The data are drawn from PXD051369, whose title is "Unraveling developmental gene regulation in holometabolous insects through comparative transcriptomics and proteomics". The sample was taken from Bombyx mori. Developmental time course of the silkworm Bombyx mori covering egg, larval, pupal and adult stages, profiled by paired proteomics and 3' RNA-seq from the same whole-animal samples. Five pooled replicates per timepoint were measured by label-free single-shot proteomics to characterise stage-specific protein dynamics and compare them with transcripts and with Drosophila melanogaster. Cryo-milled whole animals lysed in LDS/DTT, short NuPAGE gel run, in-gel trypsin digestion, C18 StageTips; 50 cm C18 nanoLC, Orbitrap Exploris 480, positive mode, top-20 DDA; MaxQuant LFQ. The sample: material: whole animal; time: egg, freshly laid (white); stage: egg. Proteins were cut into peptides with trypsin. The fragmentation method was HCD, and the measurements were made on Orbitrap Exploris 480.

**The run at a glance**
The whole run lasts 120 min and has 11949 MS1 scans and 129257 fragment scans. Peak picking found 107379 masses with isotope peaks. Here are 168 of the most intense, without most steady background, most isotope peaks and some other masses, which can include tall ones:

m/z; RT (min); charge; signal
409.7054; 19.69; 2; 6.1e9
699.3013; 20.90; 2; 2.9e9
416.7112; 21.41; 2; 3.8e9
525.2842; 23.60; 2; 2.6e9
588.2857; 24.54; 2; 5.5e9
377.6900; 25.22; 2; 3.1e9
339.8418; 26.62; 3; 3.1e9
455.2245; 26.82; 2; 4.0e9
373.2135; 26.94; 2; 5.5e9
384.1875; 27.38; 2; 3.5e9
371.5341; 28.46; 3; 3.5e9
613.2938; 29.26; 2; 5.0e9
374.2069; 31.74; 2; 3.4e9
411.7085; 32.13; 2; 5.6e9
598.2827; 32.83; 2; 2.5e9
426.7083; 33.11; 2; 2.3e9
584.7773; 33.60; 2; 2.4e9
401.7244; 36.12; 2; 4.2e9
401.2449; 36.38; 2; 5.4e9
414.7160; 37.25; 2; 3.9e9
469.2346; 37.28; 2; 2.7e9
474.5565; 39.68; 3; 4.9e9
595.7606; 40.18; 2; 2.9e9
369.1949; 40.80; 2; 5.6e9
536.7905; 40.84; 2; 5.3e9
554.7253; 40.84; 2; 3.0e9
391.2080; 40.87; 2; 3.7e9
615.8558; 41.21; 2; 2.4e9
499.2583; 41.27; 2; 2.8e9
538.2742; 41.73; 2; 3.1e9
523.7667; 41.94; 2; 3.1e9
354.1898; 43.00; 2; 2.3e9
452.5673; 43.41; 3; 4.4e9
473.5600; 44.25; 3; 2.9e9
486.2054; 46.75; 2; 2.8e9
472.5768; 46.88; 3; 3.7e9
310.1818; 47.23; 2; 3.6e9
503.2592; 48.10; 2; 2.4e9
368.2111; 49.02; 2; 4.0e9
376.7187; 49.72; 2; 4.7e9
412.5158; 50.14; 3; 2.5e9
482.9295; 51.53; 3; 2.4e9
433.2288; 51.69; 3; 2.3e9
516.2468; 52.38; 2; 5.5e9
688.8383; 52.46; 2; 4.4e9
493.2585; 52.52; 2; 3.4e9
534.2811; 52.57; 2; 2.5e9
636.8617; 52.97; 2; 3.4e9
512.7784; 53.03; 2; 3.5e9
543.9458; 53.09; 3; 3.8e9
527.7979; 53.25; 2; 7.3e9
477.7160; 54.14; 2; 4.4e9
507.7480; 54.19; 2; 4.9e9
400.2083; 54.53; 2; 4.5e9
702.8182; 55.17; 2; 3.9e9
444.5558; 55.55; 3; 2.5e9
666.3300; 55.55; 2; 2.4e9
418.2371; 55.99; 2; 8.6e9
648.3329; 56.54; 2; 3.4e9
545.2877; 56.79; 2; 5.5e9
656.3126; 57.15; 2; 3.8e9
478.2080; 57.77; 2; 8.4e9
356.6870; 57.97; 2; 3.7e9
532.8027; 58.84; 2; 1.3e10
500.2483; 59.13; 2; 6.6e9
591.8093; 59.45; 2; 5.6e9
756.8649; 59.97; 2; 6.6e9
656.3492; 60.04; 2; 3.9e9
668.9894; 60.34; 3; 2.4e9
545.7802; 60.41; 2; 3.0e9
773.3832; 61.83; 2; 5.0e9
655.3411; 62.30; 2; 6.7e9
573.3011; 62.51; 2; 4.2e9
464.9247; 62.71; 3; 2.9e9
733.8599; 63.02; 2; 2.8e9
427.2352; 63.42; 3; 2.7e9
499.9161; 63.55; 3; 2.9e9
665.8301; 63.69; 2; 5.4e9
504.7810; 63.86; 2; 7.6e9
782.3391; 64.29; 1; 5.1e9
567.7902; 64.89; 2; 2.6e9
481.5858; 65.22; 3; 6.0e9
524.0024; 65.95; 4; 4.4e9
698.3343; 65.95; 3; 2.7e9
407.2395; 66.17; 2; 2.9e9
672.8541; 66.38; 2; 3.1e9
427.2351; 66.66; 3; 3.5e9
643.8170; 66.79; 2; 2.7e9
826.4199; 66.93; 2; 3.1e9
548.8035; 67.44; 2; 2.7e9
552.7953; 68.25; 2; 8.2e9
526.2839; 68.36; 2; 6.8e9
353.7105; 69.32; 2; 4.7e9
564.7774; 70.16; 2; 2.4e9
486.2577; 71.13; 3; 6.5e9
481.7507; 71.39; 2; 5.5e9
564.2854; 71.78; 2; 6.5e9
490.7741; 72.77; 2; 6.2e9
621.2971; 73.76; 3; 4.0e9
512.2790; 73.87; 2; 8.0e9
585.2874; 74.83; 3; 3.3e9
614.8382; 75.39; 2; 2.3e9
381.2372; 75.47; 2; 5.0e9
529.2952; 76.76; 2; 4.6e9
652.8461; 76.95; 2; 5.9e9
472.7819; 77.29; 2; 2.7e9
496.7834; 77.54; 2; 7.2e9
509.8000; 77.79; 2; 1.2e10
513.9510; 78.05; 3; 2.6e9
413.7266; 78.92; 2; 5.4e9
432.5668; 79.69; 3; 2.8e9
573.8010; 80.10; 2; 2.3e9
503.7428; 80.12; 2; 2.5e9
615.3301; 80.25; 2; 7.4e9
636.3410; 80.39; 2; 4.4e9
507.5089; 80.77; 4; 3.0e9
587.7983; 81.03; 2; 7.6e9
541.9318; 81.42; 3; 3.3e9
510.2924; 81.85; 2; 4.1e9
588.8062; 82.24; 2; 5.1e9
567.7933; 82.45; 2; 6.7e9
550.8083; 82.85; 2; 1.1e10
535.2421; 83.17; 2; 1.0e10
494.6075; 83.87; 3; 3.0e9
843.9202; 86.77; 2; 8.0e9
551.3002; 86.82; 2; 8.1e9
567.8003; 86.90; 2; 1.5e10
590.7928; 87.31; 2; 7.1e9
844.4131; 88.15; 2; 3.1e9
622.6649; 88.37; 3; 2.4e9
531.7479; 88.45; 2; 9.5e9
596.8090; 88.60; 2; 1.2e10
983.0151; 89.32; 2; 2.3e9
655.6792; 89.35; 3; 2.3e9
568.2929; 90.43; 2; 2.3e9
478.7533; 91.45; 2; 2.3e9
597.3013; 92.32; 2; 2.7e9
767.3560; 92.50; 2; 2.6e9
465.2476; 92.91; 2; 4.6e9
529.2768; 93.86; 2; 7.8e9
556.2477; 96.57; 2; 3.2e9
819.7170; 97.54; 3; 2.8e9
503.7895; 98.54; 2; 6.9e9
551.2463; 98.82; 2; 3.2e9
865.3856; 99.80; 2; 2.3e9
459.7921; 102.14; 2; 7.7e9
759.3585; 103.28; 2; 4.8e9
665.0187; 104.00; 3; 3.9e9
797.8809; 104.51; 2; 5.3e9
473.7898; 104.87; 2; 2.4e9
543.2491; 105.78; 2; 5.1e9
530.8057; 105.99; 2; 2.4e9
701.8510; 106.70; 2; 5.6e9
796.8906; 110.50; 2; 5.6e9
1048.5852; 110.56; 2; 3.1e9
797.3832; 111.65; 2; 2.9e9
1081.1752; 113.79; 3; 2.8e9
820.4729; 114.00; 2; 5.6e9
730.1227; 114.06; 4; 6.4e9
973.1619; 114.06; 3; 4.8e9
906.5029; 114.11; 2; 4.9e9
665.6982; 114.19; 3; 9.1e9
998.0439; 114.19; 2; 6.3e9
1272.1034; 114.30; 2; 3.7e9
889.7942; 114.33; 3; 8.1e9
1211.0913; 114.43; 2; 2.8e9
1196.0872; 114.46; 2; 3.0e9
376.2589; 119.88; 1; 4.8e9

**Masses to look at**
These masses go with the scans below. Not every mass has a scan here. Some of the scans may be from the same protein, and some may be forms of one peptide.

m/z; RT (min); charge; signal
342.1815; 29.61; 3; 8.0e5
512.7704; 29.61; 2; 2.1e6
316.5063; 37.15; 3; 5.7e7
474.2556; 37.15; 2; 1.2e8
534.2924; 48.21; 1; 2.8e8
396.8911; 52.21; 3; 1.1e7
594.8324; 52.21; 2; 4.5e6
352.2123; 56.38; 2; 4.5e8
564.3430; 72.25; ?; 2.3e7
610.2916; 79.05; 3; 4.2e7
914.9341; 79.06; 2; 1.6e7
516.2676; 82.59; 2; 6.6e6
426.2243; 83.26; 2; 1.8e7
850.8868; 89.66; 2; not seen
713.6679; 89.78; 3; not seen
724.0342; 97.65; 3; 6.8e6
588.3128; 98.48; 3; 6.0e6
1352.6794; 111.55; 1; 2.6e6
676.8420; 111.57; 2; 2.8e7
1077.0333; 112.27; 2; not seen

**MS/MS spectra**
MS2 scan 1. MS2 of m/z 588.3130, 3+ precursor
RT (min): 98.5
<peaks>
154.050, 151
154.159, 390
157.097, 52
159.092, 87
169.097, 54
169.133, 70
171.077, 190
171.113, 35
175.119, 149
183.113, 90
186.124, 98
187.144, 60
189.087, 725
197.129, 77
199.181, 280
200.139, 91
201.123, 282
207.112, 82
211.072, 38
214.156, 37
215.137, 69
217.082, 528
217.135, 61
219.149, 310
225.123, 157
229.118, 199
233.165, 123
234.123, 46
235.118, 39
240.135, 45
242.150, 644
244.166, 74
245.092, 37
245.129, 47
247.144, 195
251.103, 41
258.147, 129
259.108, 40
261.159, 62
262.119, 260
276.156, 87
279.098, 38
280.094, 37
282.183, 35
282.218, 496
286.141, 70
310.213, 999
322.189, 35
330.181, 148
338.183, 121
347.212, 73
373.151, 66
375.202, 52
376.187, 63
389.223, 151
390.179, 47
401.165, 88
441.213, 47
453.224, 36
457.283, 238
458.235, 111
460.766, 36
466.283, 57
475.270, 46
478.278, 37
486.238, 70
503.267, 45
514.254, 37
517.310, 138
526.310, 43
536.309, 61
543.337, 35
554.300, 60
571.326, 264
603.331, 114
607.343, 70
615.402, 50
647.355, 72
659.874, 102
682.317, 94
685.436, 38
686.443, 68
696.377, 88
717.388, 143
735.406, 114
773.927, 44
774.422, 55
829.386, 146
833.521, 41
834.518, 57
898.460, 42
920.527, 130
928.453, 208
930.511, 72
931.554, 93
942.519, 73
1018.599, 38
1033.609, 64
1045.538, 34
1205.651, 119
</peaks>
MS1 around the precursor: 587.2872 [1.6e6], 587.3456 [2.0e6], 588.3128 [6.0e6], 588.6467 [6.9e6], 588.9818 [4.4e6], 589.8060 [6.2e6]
Peak labels: 276.156 is y2 +EK | 536.309 is y4 +FL | 607.343 is y5 +A | 735.406 is y6 +Q | 920.527 is y7 +K[Carbamidomethyl] | 460.766 is y7(2+) | 1033.609 is y8 +I | 517.310 is y8(2+) | 1205.651 is y10 +GD | 603.331 is y10(2+) | 659.874 is y11(2+) +L | 717.388 is y12(2+) +D | 773.927 is y13(2+) +I | 217.082 is b2 +SE | 258.147 is y2-H2O | 189.087 is a2 | 286.141 is int. DLG | 401.165 is int. DLGD
Putative peptide: SEIDLGDIK[Carbamidomethyl]QAFLEK
Est. probability: 0.90
Close rivals: none found
Source protein: Annexin (692381, Q9NL61)

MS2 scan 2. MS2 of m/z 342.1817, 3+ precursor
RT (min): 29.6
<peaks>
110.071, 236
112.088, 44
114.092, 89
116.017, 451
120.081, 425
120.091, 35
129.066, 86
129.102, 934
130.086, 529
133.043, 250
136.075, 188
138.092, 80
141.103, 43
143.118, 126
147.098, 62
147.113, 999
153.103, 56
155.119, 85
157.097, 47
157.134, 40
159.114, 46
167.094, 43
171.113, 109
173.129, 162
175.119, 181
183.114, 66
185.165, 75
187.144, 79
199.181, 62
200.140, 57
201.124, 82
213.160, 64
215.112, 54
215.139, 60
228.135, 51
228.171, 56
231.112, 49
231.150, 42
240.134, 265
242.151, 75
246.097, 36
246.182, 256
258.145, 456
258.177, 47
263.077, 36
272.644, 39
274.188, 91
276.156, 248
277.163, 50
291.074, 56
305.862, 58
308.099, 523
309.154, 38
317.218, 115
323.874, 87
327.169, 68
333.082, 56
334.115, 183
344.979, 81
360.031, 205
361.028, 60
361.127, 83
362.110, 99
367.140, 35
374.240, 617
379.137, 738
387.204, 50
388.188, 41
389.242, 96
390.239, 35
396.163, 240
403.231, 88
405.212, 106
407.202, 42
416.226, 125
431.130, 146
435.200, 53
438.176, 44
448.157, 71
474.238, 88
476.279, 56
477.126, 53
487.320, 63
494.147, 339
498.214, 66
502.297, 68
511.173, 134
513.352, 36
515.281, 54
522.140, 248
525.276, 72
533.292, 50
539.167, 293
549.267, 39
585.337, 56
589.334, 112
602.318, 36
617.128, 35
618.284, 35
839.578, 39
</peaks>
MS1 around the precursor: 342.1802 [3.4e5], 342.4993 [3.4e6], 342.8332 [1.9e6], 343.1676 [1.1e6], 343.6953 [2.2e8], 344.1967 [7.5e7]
Peak labels: 147.113 is y1 +K | 276.156 is y2 +E | 389.242 is y3 +I | 476.279 is y4 +S | 533.292 is y5 +G | 258.145 is b2 +KE | 405.212 is b3 +F | 549.267 is b5 +SG | 129.102 is y1-H2O | 130.086 is y1-NH3 | 515.281 is y5-H2O | 602.318 is y6-H2O | 240.134 is b2-H2O | 387.204 is b3-H2O | 388.188 is b3-NH3 | 474.238 is b4-H2O | 618.284 is b6-H2O | 120.081 is Imm-F
Putative peptide: KEFSGSIEK
Est. probability: 0.99
Close rivals: none found
Source protein: Annexin (692381, Q9NL61)

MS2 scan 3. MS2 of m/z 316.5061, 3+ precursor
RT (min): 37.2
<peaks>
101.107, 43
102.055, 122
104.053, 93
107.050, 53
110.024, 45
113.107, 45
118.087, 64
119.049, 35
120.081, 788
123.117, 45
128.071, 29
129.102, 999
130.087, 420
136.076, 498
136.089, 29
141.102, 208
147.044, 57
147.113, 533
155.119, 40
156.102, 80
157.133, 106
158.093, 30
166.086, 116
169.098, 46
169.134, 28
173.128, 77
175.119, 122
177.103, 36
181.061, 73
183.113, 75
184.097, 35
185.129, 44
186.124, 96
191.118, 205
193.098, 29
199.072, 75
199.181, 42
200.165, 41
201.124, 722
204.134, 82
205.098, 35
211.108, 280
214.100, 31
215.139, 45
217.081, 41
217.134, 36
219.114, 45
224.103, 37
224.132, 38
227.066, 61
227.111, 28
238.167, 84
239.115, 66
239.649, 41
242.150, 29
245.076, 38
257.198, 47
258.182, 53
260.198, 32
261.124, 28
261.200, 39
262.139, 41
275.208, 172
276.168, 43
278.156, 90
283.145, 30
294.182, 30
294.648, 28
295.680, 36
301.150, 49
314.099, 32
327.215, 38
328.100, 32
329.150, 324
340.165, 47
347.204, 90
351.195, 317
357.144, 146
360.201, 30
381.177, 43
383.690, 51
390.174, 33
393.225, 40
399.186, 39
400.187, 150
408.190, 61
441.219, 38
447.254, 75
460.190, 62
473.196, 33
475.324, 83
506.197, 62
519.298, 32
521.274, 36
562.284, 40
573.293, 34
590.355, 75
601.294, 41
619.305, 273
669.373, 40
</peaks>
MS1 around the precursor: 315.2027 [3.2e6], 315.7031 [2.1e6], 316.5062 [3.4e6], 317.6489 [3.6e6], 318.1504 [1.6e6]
Peak labels: 147.113 is y1 +K | 275.208 is y2 +K | 475.324 is y4 +SI | 238.167 is y4(2+) | 590.355 is y5 +D | 295.680 is y5(2+) | 360.201 is y6(2+) +E | 129.102 is y1-H2O | 130.087 is y1-NH3 | 257.198 is y2-H2O | 258.182 is y2-NH3 | 351.195 is y6-H2O(2+) | 211.108 is b2-H2O | 201.124 is a2 | 101.107 is Imm-K | 102.055 is Imm-E
Putative peptide: DIEDSIKK
Est. probability: 0.99
Close rivals: none found
Source protein: Annexin (692381, Q9NL61)

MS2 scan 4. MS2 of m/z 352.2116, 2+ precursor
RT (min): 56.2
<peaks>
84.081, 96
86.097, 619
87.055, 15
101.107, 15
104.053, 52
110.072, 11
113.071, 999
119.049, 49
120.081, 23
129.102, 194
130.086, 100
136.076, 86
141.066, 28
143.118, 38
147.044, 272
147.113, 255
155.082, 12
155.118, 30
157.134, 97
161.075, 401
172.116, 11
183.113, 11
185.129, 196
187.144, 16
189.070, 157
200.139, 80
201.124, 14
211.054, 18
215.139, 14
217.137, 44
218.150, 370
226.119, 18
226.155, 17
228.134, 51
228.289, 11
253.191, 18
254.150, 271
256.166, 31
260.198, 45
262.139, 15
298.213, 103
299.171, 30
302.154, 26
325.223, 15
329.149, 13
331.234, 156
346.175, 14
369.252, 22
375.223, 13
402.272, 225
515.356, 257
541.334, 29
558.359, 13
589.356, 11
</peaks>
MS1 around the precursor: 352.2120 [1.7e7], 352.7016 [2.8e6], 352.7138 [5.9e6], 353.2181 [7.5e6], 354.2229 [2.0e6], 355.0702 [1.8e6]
Peak labels: 147.113 is y1 +K | 218.150 is y2 +A | 331.234 is y3 +I | 402.272 is y4 +A | 515.356 is y5 +L | 189.070 is b2 +GM | 302.154 is b3 +L | 129.102 is y1-H2O | 130.086 is y1-NH3 | 200.139 is y2-H2O | 201.124 is y2-NH3 | 161.075 is a2 | 157.134 is int. LA-CO | 185.129 is int. LA | 256.166 is int. AIA | 298.213 is int. LAI | 369.252 is int. LAIA | 84.081 is Imm-K-NH3 | 86.097 is Imm-L/I | 101.107 is Imm-K | 104.053 is Imm-M
Putative peptide: GMLAIAK
Est. probability: 0.99
Close rivals: none found
Source protein: Annexin (692381, Q9NL61)

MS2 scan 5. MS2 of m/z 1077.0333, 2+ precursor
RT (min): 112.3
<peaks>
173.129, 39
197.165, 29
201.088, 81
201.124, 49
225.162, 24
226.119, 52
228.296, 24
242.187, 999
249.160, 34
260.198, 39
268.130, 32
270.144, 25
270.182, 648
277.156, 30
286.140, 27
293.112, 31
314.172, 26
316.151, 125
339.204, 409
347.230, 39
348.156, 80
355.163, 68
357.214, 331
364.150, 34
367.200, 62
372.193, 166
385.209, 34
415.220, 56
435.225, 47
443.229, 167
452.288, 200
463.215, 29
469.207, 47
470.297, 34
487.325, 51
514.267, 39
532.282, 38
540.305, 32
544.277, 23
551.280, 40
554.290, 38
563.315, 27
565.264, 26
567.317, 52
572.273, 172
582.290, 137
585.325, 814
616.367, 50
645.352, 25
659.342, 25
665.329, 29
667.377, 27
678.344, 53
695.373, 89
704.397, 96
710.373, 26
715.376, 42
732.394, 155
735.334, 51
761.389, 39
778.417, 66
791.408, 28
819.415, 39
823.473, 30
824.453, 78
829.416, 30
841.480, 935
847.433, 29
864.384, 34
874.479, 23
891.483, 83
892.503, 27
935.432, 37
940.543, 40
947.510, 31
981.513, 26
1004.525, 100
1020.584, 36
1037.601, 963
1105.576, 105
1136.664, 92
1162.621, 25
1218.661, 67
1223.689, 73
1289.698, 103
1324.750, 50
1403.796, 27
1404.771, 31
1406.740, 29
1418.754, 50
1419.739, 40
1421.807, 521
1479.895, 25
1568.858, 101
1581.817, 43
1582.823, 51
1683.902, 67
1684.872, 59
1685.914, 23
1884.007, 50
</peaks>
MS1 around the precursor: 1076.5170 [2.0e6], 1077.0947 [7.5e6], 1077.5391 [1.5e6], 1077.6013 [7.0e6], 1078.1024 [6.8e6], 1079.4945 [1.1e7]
Peak labels: 260.198 is y2 +IK | 347.230 is y3 +S | 819.415 is y7 | 947.510 is y8 +K | 1004.525 is y9 +G | 1105.576 is y10 +T | 1218.661 is y11 +L | 1289.698 is y12 +A | 645.352 is y12(2+) | 1418.754 is y13 +E | 1581.817 is y14 +Y | 791.408 is y14(2+) | 372.193 is b3 +[Gln->pyro-Glu]-QIF | 443.229 is b4 +A | 572.273 is b5 +E | 735.334 is b6 +Y | 864.384 is b7 +E | 242.187 is y2-H2O | 355.163 is b3-NH3 | 544.277 is a5 | 1582.823 is y14 M+1
Putative peptide: [Gln->pyro-Glu]-QIFAEYEALTGKDIEDSIK
Est. probability: 0.90
Close rivals: none found
Source protein: Annexin (692381, Q9NL61)

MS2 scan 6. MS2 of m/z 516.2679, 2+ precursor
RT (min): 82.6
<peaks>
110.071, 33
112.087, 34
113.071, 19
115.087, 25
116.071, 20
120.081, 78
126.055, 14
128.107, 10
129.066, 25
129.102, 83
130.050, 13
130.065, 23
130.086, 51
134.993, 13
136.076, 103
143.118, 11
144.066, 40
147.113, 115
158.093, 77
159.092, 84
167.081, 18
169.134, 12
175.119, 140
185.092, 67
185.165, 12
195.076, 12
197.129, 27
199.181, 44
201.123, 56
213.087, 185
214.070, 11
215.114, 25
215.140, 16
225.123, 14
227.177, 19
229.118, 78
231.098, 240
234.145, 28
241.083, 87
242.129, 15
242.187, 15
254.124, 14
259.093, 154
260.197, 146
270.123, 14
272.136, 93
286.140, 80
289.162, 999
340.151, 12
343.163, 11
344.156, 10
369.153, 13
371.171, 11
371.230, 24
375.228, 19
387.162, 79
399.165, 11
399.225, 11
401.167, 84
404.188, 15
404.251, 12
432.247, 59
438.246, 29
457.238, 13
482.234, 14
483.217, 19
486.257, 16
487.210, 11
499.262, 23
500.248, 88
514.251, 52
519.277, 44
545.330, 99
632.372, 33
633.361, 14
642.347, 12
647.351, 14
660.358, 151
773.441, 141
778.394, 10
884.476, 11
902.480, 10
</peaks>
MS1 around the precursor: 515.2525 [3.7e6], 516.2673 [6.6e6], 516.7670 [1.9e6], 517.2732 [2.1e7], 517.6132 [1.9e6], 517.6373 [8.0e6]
Peak labels: 147.113 is y1 +K | 260.197 is y2 +I | 375.228 is y3 +D | 432.247 is y4 +G | 545.330 is y5 +L | 660.358 is y6 +D | 773.441 is y7 +I | 902.480 is y8 +E | 130.050 is b1 +[Acetyl]-S | 259.093 is b2 +E | 129.102 is y1-H2O | 130.086 is y1-NH3 | 242.187 is y2-H2O | 642.347 is y6-H2O | 884.476 is y8-H2O | 241.083 is b2-H2O | 231.098 is a2 | 286.140 is int. DLG | 399.225 is int. IDLG | 401.167 is int. DLGD
Putative peptide: [Acetyl]-SEIDLGDIK
Est. probability: 0.85
Close rivals: none found
Source protein: Annexin (692381, Q9NL61)

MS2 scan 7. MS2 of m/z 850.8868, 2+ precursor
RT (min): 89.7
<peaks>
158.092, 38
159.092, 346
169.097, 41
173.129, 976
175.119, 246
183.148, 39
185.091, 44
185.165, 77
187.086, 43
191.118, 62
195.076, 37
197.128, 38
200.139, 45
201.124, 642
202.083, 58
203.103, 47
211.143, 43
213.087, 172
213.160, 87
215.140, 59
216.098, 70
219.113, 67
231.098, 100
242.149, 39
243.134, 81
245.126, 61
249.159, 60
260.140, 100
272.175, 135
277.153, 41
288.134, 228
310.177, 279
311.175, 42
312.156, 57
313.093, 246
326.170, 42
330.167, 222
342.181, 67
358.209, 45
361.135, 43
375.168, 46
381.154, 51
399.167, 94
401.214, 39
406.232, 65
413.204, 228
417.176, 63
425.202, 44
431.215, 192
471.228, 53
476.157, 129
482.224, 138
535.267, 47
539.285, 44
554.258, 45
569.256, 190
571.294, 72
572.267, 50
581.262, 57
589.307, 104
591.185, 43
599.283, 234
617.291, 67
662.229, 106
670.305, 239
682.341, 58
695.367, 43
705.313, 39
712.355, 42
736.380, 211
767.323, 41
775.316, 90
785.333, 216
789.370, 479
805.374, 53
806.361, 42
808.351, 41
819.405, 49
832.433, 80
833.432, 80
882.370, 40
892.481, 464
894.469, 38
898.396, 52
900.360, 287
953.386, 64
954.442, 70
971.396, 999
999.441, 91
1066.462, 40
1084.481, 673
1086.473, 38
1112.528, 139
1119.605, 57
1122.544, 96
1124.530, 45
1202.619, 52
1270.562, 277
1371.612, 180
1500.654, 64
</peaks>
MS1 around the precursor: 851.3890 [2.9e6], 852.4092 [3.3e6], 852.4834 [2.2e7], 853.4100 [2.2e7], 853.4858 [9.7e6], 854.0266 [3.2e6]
Peak labels: 310.177 is y2 +YK | 425.202 is y3 +D | 482.224 is y4 +G | 569.256 is y5 +S | 670.305 is y6 +T | 785.333 is y7 +D | 900.360 is y8 +D | 971.396 is y9 +A | 1084.481 is y10 +I | 1270.562 is y11 +W | 1371.612 is y12 +T | 1500.654 is y13 +E | 201.124 is b2 +SL | 330.167 is b3 +E | 431.215 is b4 +T | 617.291 is b5 +W | 767.323 is y7-H2O | 953.386 is y9-H2O | 1066.462 is y10-H2O | 312.156 is b3-H2O | 413.204 is b4-H2O | 599.283 is b5-H2O | 173.129 is a2 | 203.103 is int. ET-CO | 213.087 is int. ET-H2O | 215.140 is int. LE-CO | 231.098 is int. ET | 243.134 is int. LE | 260.140 is int. TW-CO | 288.134 is int. TW | 361.135 is int. DTSG | 399.167 is int. ETW-H2O | 417.176 is int. ETW | 159.092 is Imm-W
Putative peptide: SLETWIADDTSGDYK
Est. probability: 0.99
Close rivals: none found
Source protein: Annexin (692381, Q9NL61)

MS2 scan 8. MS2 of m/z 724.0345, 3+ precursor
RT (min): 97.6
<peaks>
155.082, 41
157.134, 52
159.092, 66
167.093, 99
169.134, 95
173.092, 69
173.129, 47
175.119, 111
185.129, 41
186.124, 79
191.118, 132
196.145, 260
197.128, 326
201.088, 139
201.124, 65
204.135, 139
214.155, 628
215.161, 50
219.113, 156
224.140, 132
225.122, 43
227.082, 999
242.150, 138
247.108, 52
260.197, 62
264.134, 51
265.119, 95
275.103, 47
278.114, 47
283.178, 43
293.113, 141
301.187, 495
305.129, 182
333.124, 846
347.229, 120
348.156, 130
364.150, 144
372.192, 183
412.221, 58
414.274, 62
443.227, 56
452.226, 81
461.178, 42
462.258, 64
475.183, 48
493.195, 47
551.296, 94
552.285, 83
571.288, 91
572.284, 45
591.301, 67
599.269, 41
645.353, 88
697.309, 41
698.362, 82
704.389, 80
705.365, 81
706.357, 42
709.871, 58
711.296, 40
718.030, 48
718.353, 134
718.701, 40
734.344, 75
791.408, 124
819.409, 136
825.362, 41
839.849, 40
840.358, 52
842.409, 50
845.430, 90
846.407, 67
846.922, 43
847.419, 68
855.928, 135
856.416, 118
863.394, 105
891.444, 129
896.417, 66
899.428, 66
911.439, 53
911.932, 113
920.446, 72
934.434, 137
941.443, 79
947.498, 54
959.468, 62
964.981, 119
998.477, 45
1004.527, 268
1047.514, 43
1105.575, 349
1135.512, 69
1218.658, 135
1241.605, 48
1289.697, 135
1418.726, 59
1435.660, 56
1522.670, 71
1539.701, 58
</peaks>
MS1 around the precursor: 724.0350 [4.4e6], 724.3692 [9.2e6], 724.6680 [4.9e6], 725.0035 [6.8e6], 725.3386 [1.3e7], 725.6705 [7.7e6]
Against scan 5, this peptide measures about 17.03 Da heavier. The peaks in common include scan 5's y8, y9, y10, y11, y12, y12(2+), y13 and y14(2+).
Peak labels: 260.197 is y2 +IK | 347.229 is y3 +S | 462.258 is y4 +D | 591.301 is y5 +E | 704.389 is y6 +I | 819.409 is y7 +D | 947.498 is y8 +K | 1004.527 is y9 +G | 1105.575 is y10 +T | 1218.658 is y11 +L | 1289.697 is y12 +A | 645.353 is y12(2+) | 1418.726 is y13 +E | 709.871 is y13(2+) | 791.408 is y14(2+) +Y | 855.928 is y15(2+) +E | 891.444 is y16(2+) +A | 964.981 is y17(2+) +F | 242.150 is b2 +QI | 846.922 is y15-H2O(2+) | 847.419 is y15-NH3(2+) | 224.140 is b2-H2O | 225.122 is b2-NH3 | 372.192 is b3-NH3 | 443.227 is b4-NH3 | 571.288 is b5-H2O | 863.394 is b7-H2O | 934.434 is b8-H2O | 1047.514 is b9-H2O | 846.407 is b15-NH3(2+) | 214.155 is a2 | 718.030 is prec-H2O(3+) | 718.353 is prec-NH3(3+) | 348.156 is int. FAE | 364.150 is int. AEY | 493.195 is int. AEYE | 215.161 is a2 M+1
Putative peptide: QIFAEYEALTGKDIEDSIK
Est. probability: 0.99
Close rivals: none found
Source protein: Annexin (692381, Q9NL61)

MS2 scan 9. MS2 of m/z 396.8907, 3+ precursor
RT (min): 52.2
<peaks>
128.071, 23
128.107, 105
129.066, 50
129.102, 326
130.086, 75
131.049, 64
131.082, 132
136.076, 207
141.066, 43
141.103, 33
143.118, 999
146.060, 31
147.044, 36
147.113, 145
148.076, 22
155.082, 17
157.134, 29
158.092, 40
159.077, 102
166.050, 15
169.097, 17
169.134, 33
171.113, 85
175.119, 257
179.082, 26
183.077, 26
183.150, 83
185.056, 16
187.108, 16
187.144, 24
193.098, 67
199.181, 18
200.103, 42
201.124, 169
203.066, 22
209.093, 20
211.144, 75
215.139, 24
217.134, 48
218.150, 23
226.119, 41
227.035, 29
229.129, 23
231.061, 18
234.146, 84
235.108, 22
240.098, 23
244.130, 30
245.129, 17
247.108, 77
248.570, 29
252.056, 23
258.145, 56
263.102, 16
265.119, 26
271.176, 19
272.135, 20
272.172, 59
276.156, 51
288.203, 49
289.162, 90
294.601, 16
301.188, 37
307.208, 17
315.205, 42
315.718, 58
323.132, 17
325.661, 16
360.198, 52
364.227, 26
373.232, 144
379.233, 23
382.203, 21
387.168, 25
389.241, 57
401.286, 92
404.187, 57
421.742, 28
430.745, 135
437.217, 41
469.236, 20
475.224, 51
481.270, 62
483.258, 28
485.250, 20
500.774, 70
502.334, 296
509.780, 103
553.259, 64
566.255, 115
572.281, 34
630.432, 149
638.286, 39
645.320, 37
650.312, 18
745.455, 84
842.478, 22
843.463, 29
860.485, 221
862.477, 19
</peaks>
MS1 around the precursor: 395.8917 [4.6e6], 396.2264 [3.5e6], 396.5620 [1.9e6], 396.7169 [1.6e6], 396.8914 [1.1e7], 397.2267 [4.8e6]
Peak labels: 175.119 is y1 +R | 288.203 is y2 +I | 401.286 is y3 +L | 502.334 is y4 +T | 630.432 is y5 +K | 315.718 is y5(2+) | 745.455 is y6 +D | 373.232 is y6(2+) | 860.485 is y7 +N[Deamidated] | 430.745 is y7(2+) | 481.270 is y8(2+) +T | 509.780 is y9(2+) +G | 171.113 is b2 +GI | 158.092 is y1-NH3 | 271.176 is y2-NH3 | 307.208 is y5-NH3(2+) | 364.227 is y6-H2O(2+) | 842.478 is y7-H2O | 843.463 is y7-NH3 | 421.742 is y7-H2O(2+) | 500.774 is y9-H2O(2+) | 143.118 is a2 | 131.082 is int. GT-CO | 141.066 is int. GT-H2O | 159.077 is int. GT | 187.144 is int. TL-CO | 203.066 is int. N[Deamidated]D-CO | 215.139 is int. TL | 231.061 is int. N[Deamidated]D | 244.130 is int. DK
Putative peptide: GIGTN[Deamidated]DKTLIR
Est. probability: 0.99
Close rivals: none found
Source protein: Annexin (692381, Q9NL61)

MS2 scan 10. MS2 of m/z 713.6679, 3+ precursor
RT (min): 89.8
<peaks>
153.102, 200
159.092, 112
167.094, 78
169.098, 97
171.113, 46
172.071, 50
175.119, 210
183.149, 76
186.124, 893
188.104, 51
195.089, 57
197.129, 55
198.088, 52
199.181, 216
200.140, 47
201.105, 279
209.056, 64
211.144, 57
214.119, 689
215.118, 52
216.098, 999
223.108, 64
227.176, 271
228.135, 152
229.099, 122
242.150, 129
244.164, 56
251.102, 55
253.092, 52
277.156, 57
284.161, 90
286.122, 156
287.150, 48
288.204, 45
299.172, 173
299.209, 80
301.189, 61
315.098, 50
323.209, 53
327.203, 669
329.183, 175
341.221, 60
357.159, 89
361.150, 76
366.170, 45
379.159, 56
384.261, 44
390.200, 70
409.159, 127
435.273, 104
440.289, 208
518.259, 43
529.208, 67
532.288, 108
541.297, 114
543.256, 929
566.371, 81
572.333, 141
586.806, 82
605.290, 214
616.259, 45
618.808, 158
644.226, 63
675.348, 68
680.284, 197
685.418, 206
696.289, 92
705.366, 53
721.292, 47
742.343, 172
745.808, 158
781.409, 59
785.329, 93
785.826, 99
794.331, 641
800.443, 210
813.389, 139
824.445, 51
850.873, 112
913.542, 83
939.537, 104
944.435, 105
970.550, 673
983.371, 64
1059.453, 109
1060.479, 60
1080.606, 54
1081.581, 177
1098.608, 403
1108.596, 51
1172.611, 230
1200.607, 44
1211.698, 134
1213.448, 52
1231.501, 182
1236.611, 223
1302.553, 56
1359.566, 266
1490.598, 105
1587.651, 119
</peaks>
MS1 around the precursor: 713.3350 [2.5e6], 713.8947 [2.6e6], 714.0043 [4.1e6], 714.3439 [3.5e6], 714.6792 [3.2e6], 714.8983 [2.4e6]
Peak labels: -
Putative peptide: unassigned
Seems to contain ions of: NVLLLPMGAGDDMAHSQNEK, charge 3, m/z 714.01; its peaks: 214.119 is b2 | 327.203 is b3 | 390.200 is y3 | 440.289 is b4 | 518.259 is y4 | 605.290 is y5 | 742.343 is y6 | 813.389 is y7 | 1059.453 is y9 | 1231.501 is y11 | 1359.566 is y13 | 1490.598 is y14 | 1587.651 is y15

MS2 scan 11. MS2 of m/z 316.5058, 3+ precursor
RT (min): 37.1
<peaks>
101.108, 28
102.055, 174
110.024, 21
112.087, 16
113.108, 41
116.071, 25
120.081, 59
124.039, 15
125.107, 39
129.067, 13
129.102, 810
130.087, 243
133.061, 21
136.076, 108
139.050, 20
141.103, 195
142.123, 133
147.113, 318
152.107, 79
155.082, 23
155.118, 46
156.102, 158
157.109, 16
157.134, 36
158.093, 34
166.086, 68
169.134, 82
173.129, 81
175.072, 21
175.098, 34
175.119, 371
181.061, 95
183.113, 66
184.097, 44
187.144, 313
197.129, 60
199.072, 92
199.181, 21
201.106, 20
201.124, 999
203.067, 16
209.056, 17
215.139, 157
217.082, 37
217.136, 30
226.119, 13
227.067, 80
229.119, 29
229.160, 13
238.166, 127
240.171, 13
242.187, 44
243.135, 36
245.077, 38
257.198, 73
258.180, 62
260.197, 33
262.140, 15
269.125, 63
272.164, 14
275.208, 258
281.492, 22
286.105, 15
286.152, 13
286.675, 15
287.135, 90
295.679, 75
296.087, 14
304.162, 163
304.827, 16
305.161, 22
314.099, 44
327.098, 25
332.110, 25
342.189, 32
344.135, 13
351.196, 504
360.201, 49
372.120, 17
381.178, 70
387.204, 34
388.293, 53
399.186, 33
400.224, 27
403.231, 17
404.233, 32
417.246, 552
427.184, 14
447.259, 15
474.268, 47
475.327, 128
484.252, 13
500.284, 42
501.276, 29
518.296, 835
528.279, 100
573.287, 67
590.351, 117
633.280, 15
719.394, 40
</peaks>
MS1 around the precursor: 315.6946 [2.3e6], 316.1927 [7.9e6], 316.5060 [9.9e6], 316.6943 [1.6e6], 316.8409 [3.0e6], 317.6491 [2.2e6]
The same precursor as scan 3 and at about the same time. The peaks in common include that scan's y1, y2, y4, y4(2+), y5, y5(2+) and y6(2+).
Peak labels: 147.113 is y1 +K | 275.208 is y2 +K | 388.293 is y3 +I | 475.327 is y4 +S | 238.166 is y4(2+) | 590.351 is y5 +D | 295.679 is y5(2+) | 719.394 is y6 +E | 360.201 is y6(2+) | 229.119 is b2 +DI | 129.102 is y1-H2O | 130.087 is y1-NH3 | 257.198 is y2-H2O | 258.180 is y2-NH3 | 229.160 is y4-H2O(2+) | 286.675 is y5-H2O(2+) | 351.196 is y6-H2O(2+) | 201.124 is a2 | 314.099 is int. EDS-H2O | 332.110 is int. EDS | 101.108 is Imm-K | 102.055 is Imm-E
Putative peptide: DIEDSIKK
Est. probability: 0.99
Close rivals: none found
Source protein: Annexin (692381, Q9NL61)

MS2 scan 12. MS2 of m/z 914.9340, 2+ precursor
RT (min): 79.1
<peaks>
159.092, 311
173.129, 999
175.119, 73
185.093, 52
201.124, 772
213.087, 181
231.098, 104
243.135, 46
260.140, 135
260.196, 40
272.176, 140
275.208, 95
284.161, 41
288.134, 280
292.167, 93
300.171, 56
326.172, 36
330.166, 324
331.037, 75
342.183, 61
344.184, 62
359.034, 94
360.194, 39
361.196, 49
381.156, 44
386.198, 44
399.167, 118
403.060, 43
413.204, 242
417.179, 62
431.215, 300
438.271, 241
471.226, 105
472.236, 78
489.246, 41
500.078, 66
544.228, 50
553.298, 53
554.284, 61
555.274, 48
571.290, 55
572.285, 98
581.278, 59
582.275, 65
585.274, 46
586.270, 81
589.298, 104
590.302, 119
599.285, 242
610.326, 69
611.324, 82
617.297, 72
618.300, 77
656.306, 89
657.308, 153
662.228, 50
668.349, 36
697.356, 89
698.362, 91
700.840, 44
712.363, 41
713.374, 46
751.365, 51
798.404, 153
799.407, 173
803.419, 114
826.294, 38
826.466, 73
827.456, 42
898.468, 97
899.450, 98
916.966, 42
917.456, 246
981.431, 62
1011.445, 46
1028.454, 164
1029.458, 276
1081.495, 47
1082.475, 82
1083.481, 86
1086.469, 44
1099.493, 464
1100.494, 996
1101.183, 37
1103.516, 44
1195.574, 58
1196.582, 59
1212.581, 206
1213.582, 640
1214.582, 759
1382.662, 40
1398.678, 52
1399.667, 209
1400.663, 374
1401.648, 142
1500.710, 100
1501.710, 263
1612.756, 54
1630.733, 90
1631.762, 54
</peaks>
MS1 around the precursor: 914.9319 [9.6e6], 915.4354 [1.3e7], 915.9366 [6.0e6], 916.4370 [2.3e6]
Relative to scan 7, this peptide measures about 128.09 Da heavier. The peaks in common include scan 7's b2, b3, b4 and b5. Moved by the same mass: that scan's y2 to 438.271 (y3 here), y3 to 553.298 (y4 here), y4 to 610.326 (y5 here), y5 to 697.356 (y6 here), y6 to 798.404 (y7 here).
Peak labels: 275.208 is y2 +KK | 438.271 is y3 +Y | 553.298 is y4 +D | 610.326 is y5 +G | 697.356 is y6 +S | 798.404 is y7 +T | 1028.454 is y9 +DD | 1099.493 is y10 +A | 1212.581 is y11 +I | 1398.678 is y12 +W | 201.124 is b2 +SL | 330.166 is b3 +E | 431.215 is b4 +T | 617.297 is b5 +W | 1011.445 is y9-NH3 | 1081.495 is y10-H2O | 1082.475 is y10-NH3 | 413.204 is b4-H2O | 599.285 is b5-H2O | 712.363 is b6-H2O | 173.129 is a2 | 589.298 is a5 | 326.172 is int. LET-H2O | 344.184 is int. LET | 399.167 is int. ETW-H2O | 417.179 is int. ETW | 159.092 is Imm-W | 1083.481 is y10-NH3 M+1
Putative peptide: SLETWIADDTSGDYKK
Est. probability: 0.99
Close rivals: none found
Source protein: Annexin (692381, Q9NL61)

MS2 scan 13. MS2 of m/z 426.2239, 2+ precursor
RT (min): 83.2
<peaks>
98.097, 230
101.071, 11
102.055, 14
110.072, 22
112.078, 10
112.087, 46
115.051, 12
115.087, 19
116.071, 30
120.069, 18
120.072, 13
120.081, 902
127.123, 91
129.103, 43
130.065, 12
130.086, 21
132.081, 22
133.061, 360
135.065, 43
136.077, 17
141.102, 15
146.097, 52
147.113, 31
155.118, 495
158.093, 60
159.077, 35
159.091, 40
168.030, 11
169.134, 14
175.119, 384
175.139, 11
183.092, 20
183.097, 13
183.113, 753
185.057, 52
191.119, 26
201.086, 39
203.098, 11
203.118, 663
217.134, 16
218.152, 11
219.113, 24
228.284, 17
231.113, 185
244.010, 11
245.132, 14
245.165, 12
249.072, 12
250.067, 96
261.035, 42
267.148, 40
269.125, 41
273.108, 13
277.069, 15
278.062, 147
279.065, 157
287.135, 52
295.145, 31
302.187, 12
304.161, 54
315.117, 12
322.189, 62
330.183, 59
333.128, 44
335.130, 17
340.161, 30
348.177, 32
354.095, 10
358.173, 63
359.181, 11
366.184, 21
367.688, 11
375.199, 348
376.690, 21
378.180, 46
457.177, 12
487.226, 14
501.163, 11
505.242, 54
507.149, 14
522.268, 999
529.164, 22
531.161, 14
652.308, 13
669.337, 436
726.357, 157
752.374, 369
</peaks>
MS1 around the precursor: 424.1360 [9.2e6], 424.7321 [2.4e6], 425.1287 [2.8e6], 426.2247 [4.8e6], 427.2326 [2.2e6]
Peak labels: 175.119 is y1 +R | 304.161 is y2 +E | 375.199 is y3 +A | 522.268 is y4 +F | 669.337 is y5 +F | 726.357 is y6 +G | 183.113 is b2 +[Delta:H(2)C(2)]-VG | 330.183 is b3 +F | 158.093 is y1-NH3 | 287.135 is y2-NH3 | 358.173 is y3-NH3 | 505.242 is y4-NH3 | 652.308 is y5-NH3 | 98.097 is a1 | 155.118 is a2 | 302.187 is a3 | 191.119 is int. FA-CO | 201.086 is int. AE | 219.113 is int. FA | 267.148 is int. FF-CO | 295.145 is int. FF | 366.184 is int. FFA | 102.055 is Imm-E | 112.087 is Imm-R-NH3 | 120.081 is Imm-F
Putative peptide: [Delta:H(2)C(2)]-VGFFAER
Est. probability: 0.80
Close rivals: none found
Source protein: Annexin (692381, Q9NL61), if the peptide is right

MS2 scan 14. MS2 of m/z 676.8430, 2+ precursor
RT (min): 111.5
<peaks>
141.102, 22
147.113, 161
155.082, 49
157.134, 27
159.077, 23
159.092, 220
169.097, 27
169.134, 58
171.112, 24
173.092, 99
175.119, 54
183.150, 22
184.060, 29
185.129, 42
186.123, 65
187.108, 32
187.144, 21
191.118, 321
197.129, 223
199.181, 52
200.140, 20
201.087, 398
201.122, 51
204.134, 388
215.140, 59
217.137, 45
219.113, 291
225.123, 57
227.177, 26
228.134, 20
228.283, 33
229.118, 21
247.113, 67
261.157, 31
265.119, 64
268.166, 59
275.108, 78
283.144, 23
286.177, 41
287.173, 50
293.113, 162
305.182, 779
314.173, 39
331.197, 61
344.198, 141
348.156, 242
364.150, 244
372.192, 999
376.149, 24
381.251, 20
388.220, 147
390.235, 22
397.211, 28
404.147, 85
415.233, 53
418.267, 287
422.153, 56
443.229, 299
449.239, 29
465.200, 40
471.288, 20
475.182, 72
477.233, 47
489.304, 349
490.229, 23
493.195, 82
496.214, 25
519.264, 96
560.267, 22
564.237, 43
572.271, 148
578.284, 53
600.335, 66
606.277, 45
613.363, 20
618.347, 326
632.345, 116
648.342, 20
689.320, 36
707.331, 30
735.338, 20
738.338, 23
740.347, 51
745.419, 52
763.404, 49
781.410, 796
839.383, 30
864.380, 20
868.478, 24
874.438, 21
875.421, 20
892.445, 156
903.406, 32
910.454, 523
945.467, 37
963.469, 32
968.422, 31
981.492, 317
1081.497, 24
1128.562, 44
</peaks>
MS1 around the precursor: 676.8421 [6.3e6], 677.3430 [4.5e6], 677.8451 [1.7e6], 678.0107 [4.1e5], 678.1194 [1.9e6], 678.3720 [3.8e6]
Relative to scan 5, this peptide measures about 800.38 Da lighter. Recurring here: scan 5's b3, b4, b5, b6 and b7.
Peak labels: 147.113 is y1 +K | 204.134 is y2 +G | 305.182 is y3 +T | 418.267 is y4 +L | 489.304 is y5 +A | 618.347 is y6 +E | 781.410 is y7 +Y | 910.454 is y8 +E | 981.492 is y9 +A | 1128.562 is y10 +F | 225.123 is b2 +[Gln->pyro-Glu]-QI | 372.192 is b3 +F | 443.229 is b4 +A | 572.271 is b5 +E | 735.338 is b6 +Y | 864.380 is b7 +E | 186.123 is y2-H2O | 187.108 is y2-NH3 | 287.173 is y3-H2O | 600.335 is y6-H2O | 763.404 is y7-H2O | 892.445 is y8-H2O | 197.129 is a2 | 344.198 is a3 | 415.233 is a4 | 157.134 is int. AL-CO | 159.077 is int. TG | 173.092 is int. AE-CO | 185.129 is int. AL | 187.144 is int. LT-CO | 191.118 is int. FA-CO | 201.087 is int. AE | 215.140 is int. LT | 219.113 is int. FA | 265.119 is int. EY-CO | 268.166 is int. ALT-H2O | 286.177 is int. ALT | 293.113 is int. EY | 314.173 is int. EAL | 348.156 is int. FAE | 364.150 is int. AEY | 477.233 is int. YEAL | 493.195 is int. AEYE
Putative peptide: [Gln->pyro-Glu]-QIFAEYEALTGK
Est. probability: 0.99
Close rivals: none found
Source protein: Annexin (692381, Q9NL61)

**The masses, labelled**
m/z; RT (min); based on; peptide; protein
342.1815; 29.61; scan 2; KEFSGSIEK; Annexin (Q9NL61)
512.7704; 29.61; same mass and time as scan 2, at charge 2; KEFSGSIEK; Annexin (Q9NL61)
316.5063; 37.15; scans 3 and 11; DIEDSIKK; Annexin (Q9NL61)
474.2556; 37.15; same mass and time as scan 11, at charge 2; DIEDSIKK; Annexin (Q9NL61)
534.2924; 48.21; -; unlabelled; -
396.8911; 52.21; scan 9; GIGTN[Deamidated]DKTLIR; Annexin (Q9NL61)
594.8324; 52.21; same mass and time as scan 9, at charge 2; GIGTN[Deamidated]DKTLIR; Annexin (Q9NL61)
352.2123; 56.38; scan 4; GMLAIAK; Annexin (Q9NL61)
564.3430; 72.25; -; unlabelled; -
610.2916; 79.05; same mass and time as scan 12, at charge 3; SLETWIADDTSGDYKK; Annexin (Q9NL61)
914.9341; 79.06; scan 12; SLETWIADDTSGDYKK; Annexin (Q9NL61)
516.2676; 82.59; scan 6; [Acetyl]-SEIDLGDIK; Annexin (Q9NL61)
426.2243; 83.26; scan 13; [Delta:H(2)C(2)]-VGFFAER (uncertain); Annexin (Q9NL61), if the peptide is right
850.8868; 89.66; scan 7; SLETWIADDTSGDYK; Annexin (Q9NL61)
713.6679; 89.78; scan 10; unlabelled; -
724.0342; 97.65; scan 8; QIFAEYEALTGKDIEDSIK; Annexin (Q9NL61)
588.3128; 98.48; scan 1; SEIDLGDIK[Carbamidomethyl]QAFLEK; Annexin (Q9NL61)
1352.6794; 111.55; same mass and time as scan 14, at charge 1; [Gln->pyro-Glu]-QIFAEYEALTGK; Annexin (Q9NL61)
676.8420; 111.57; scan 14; [Gln->pyro-Glu]-QIFAEYEALTGK; Annexin (Q9NL61)
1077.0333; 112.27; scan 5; [Gln->pyro-Glu]-QIFAEYEALTGKDIEDSIK; Annexin (Q9NL61)

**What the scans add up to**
- Scans 1, 2, 3, 4, 5, 6, 7, 8, 9, 11, 12 and 14: 10 peptides of Annexin (692381, Q9NL61). These scans cover residues 214-248, 267-277, 283-297 and 301-316 of its 324 residues. Scan 13 may belong here too.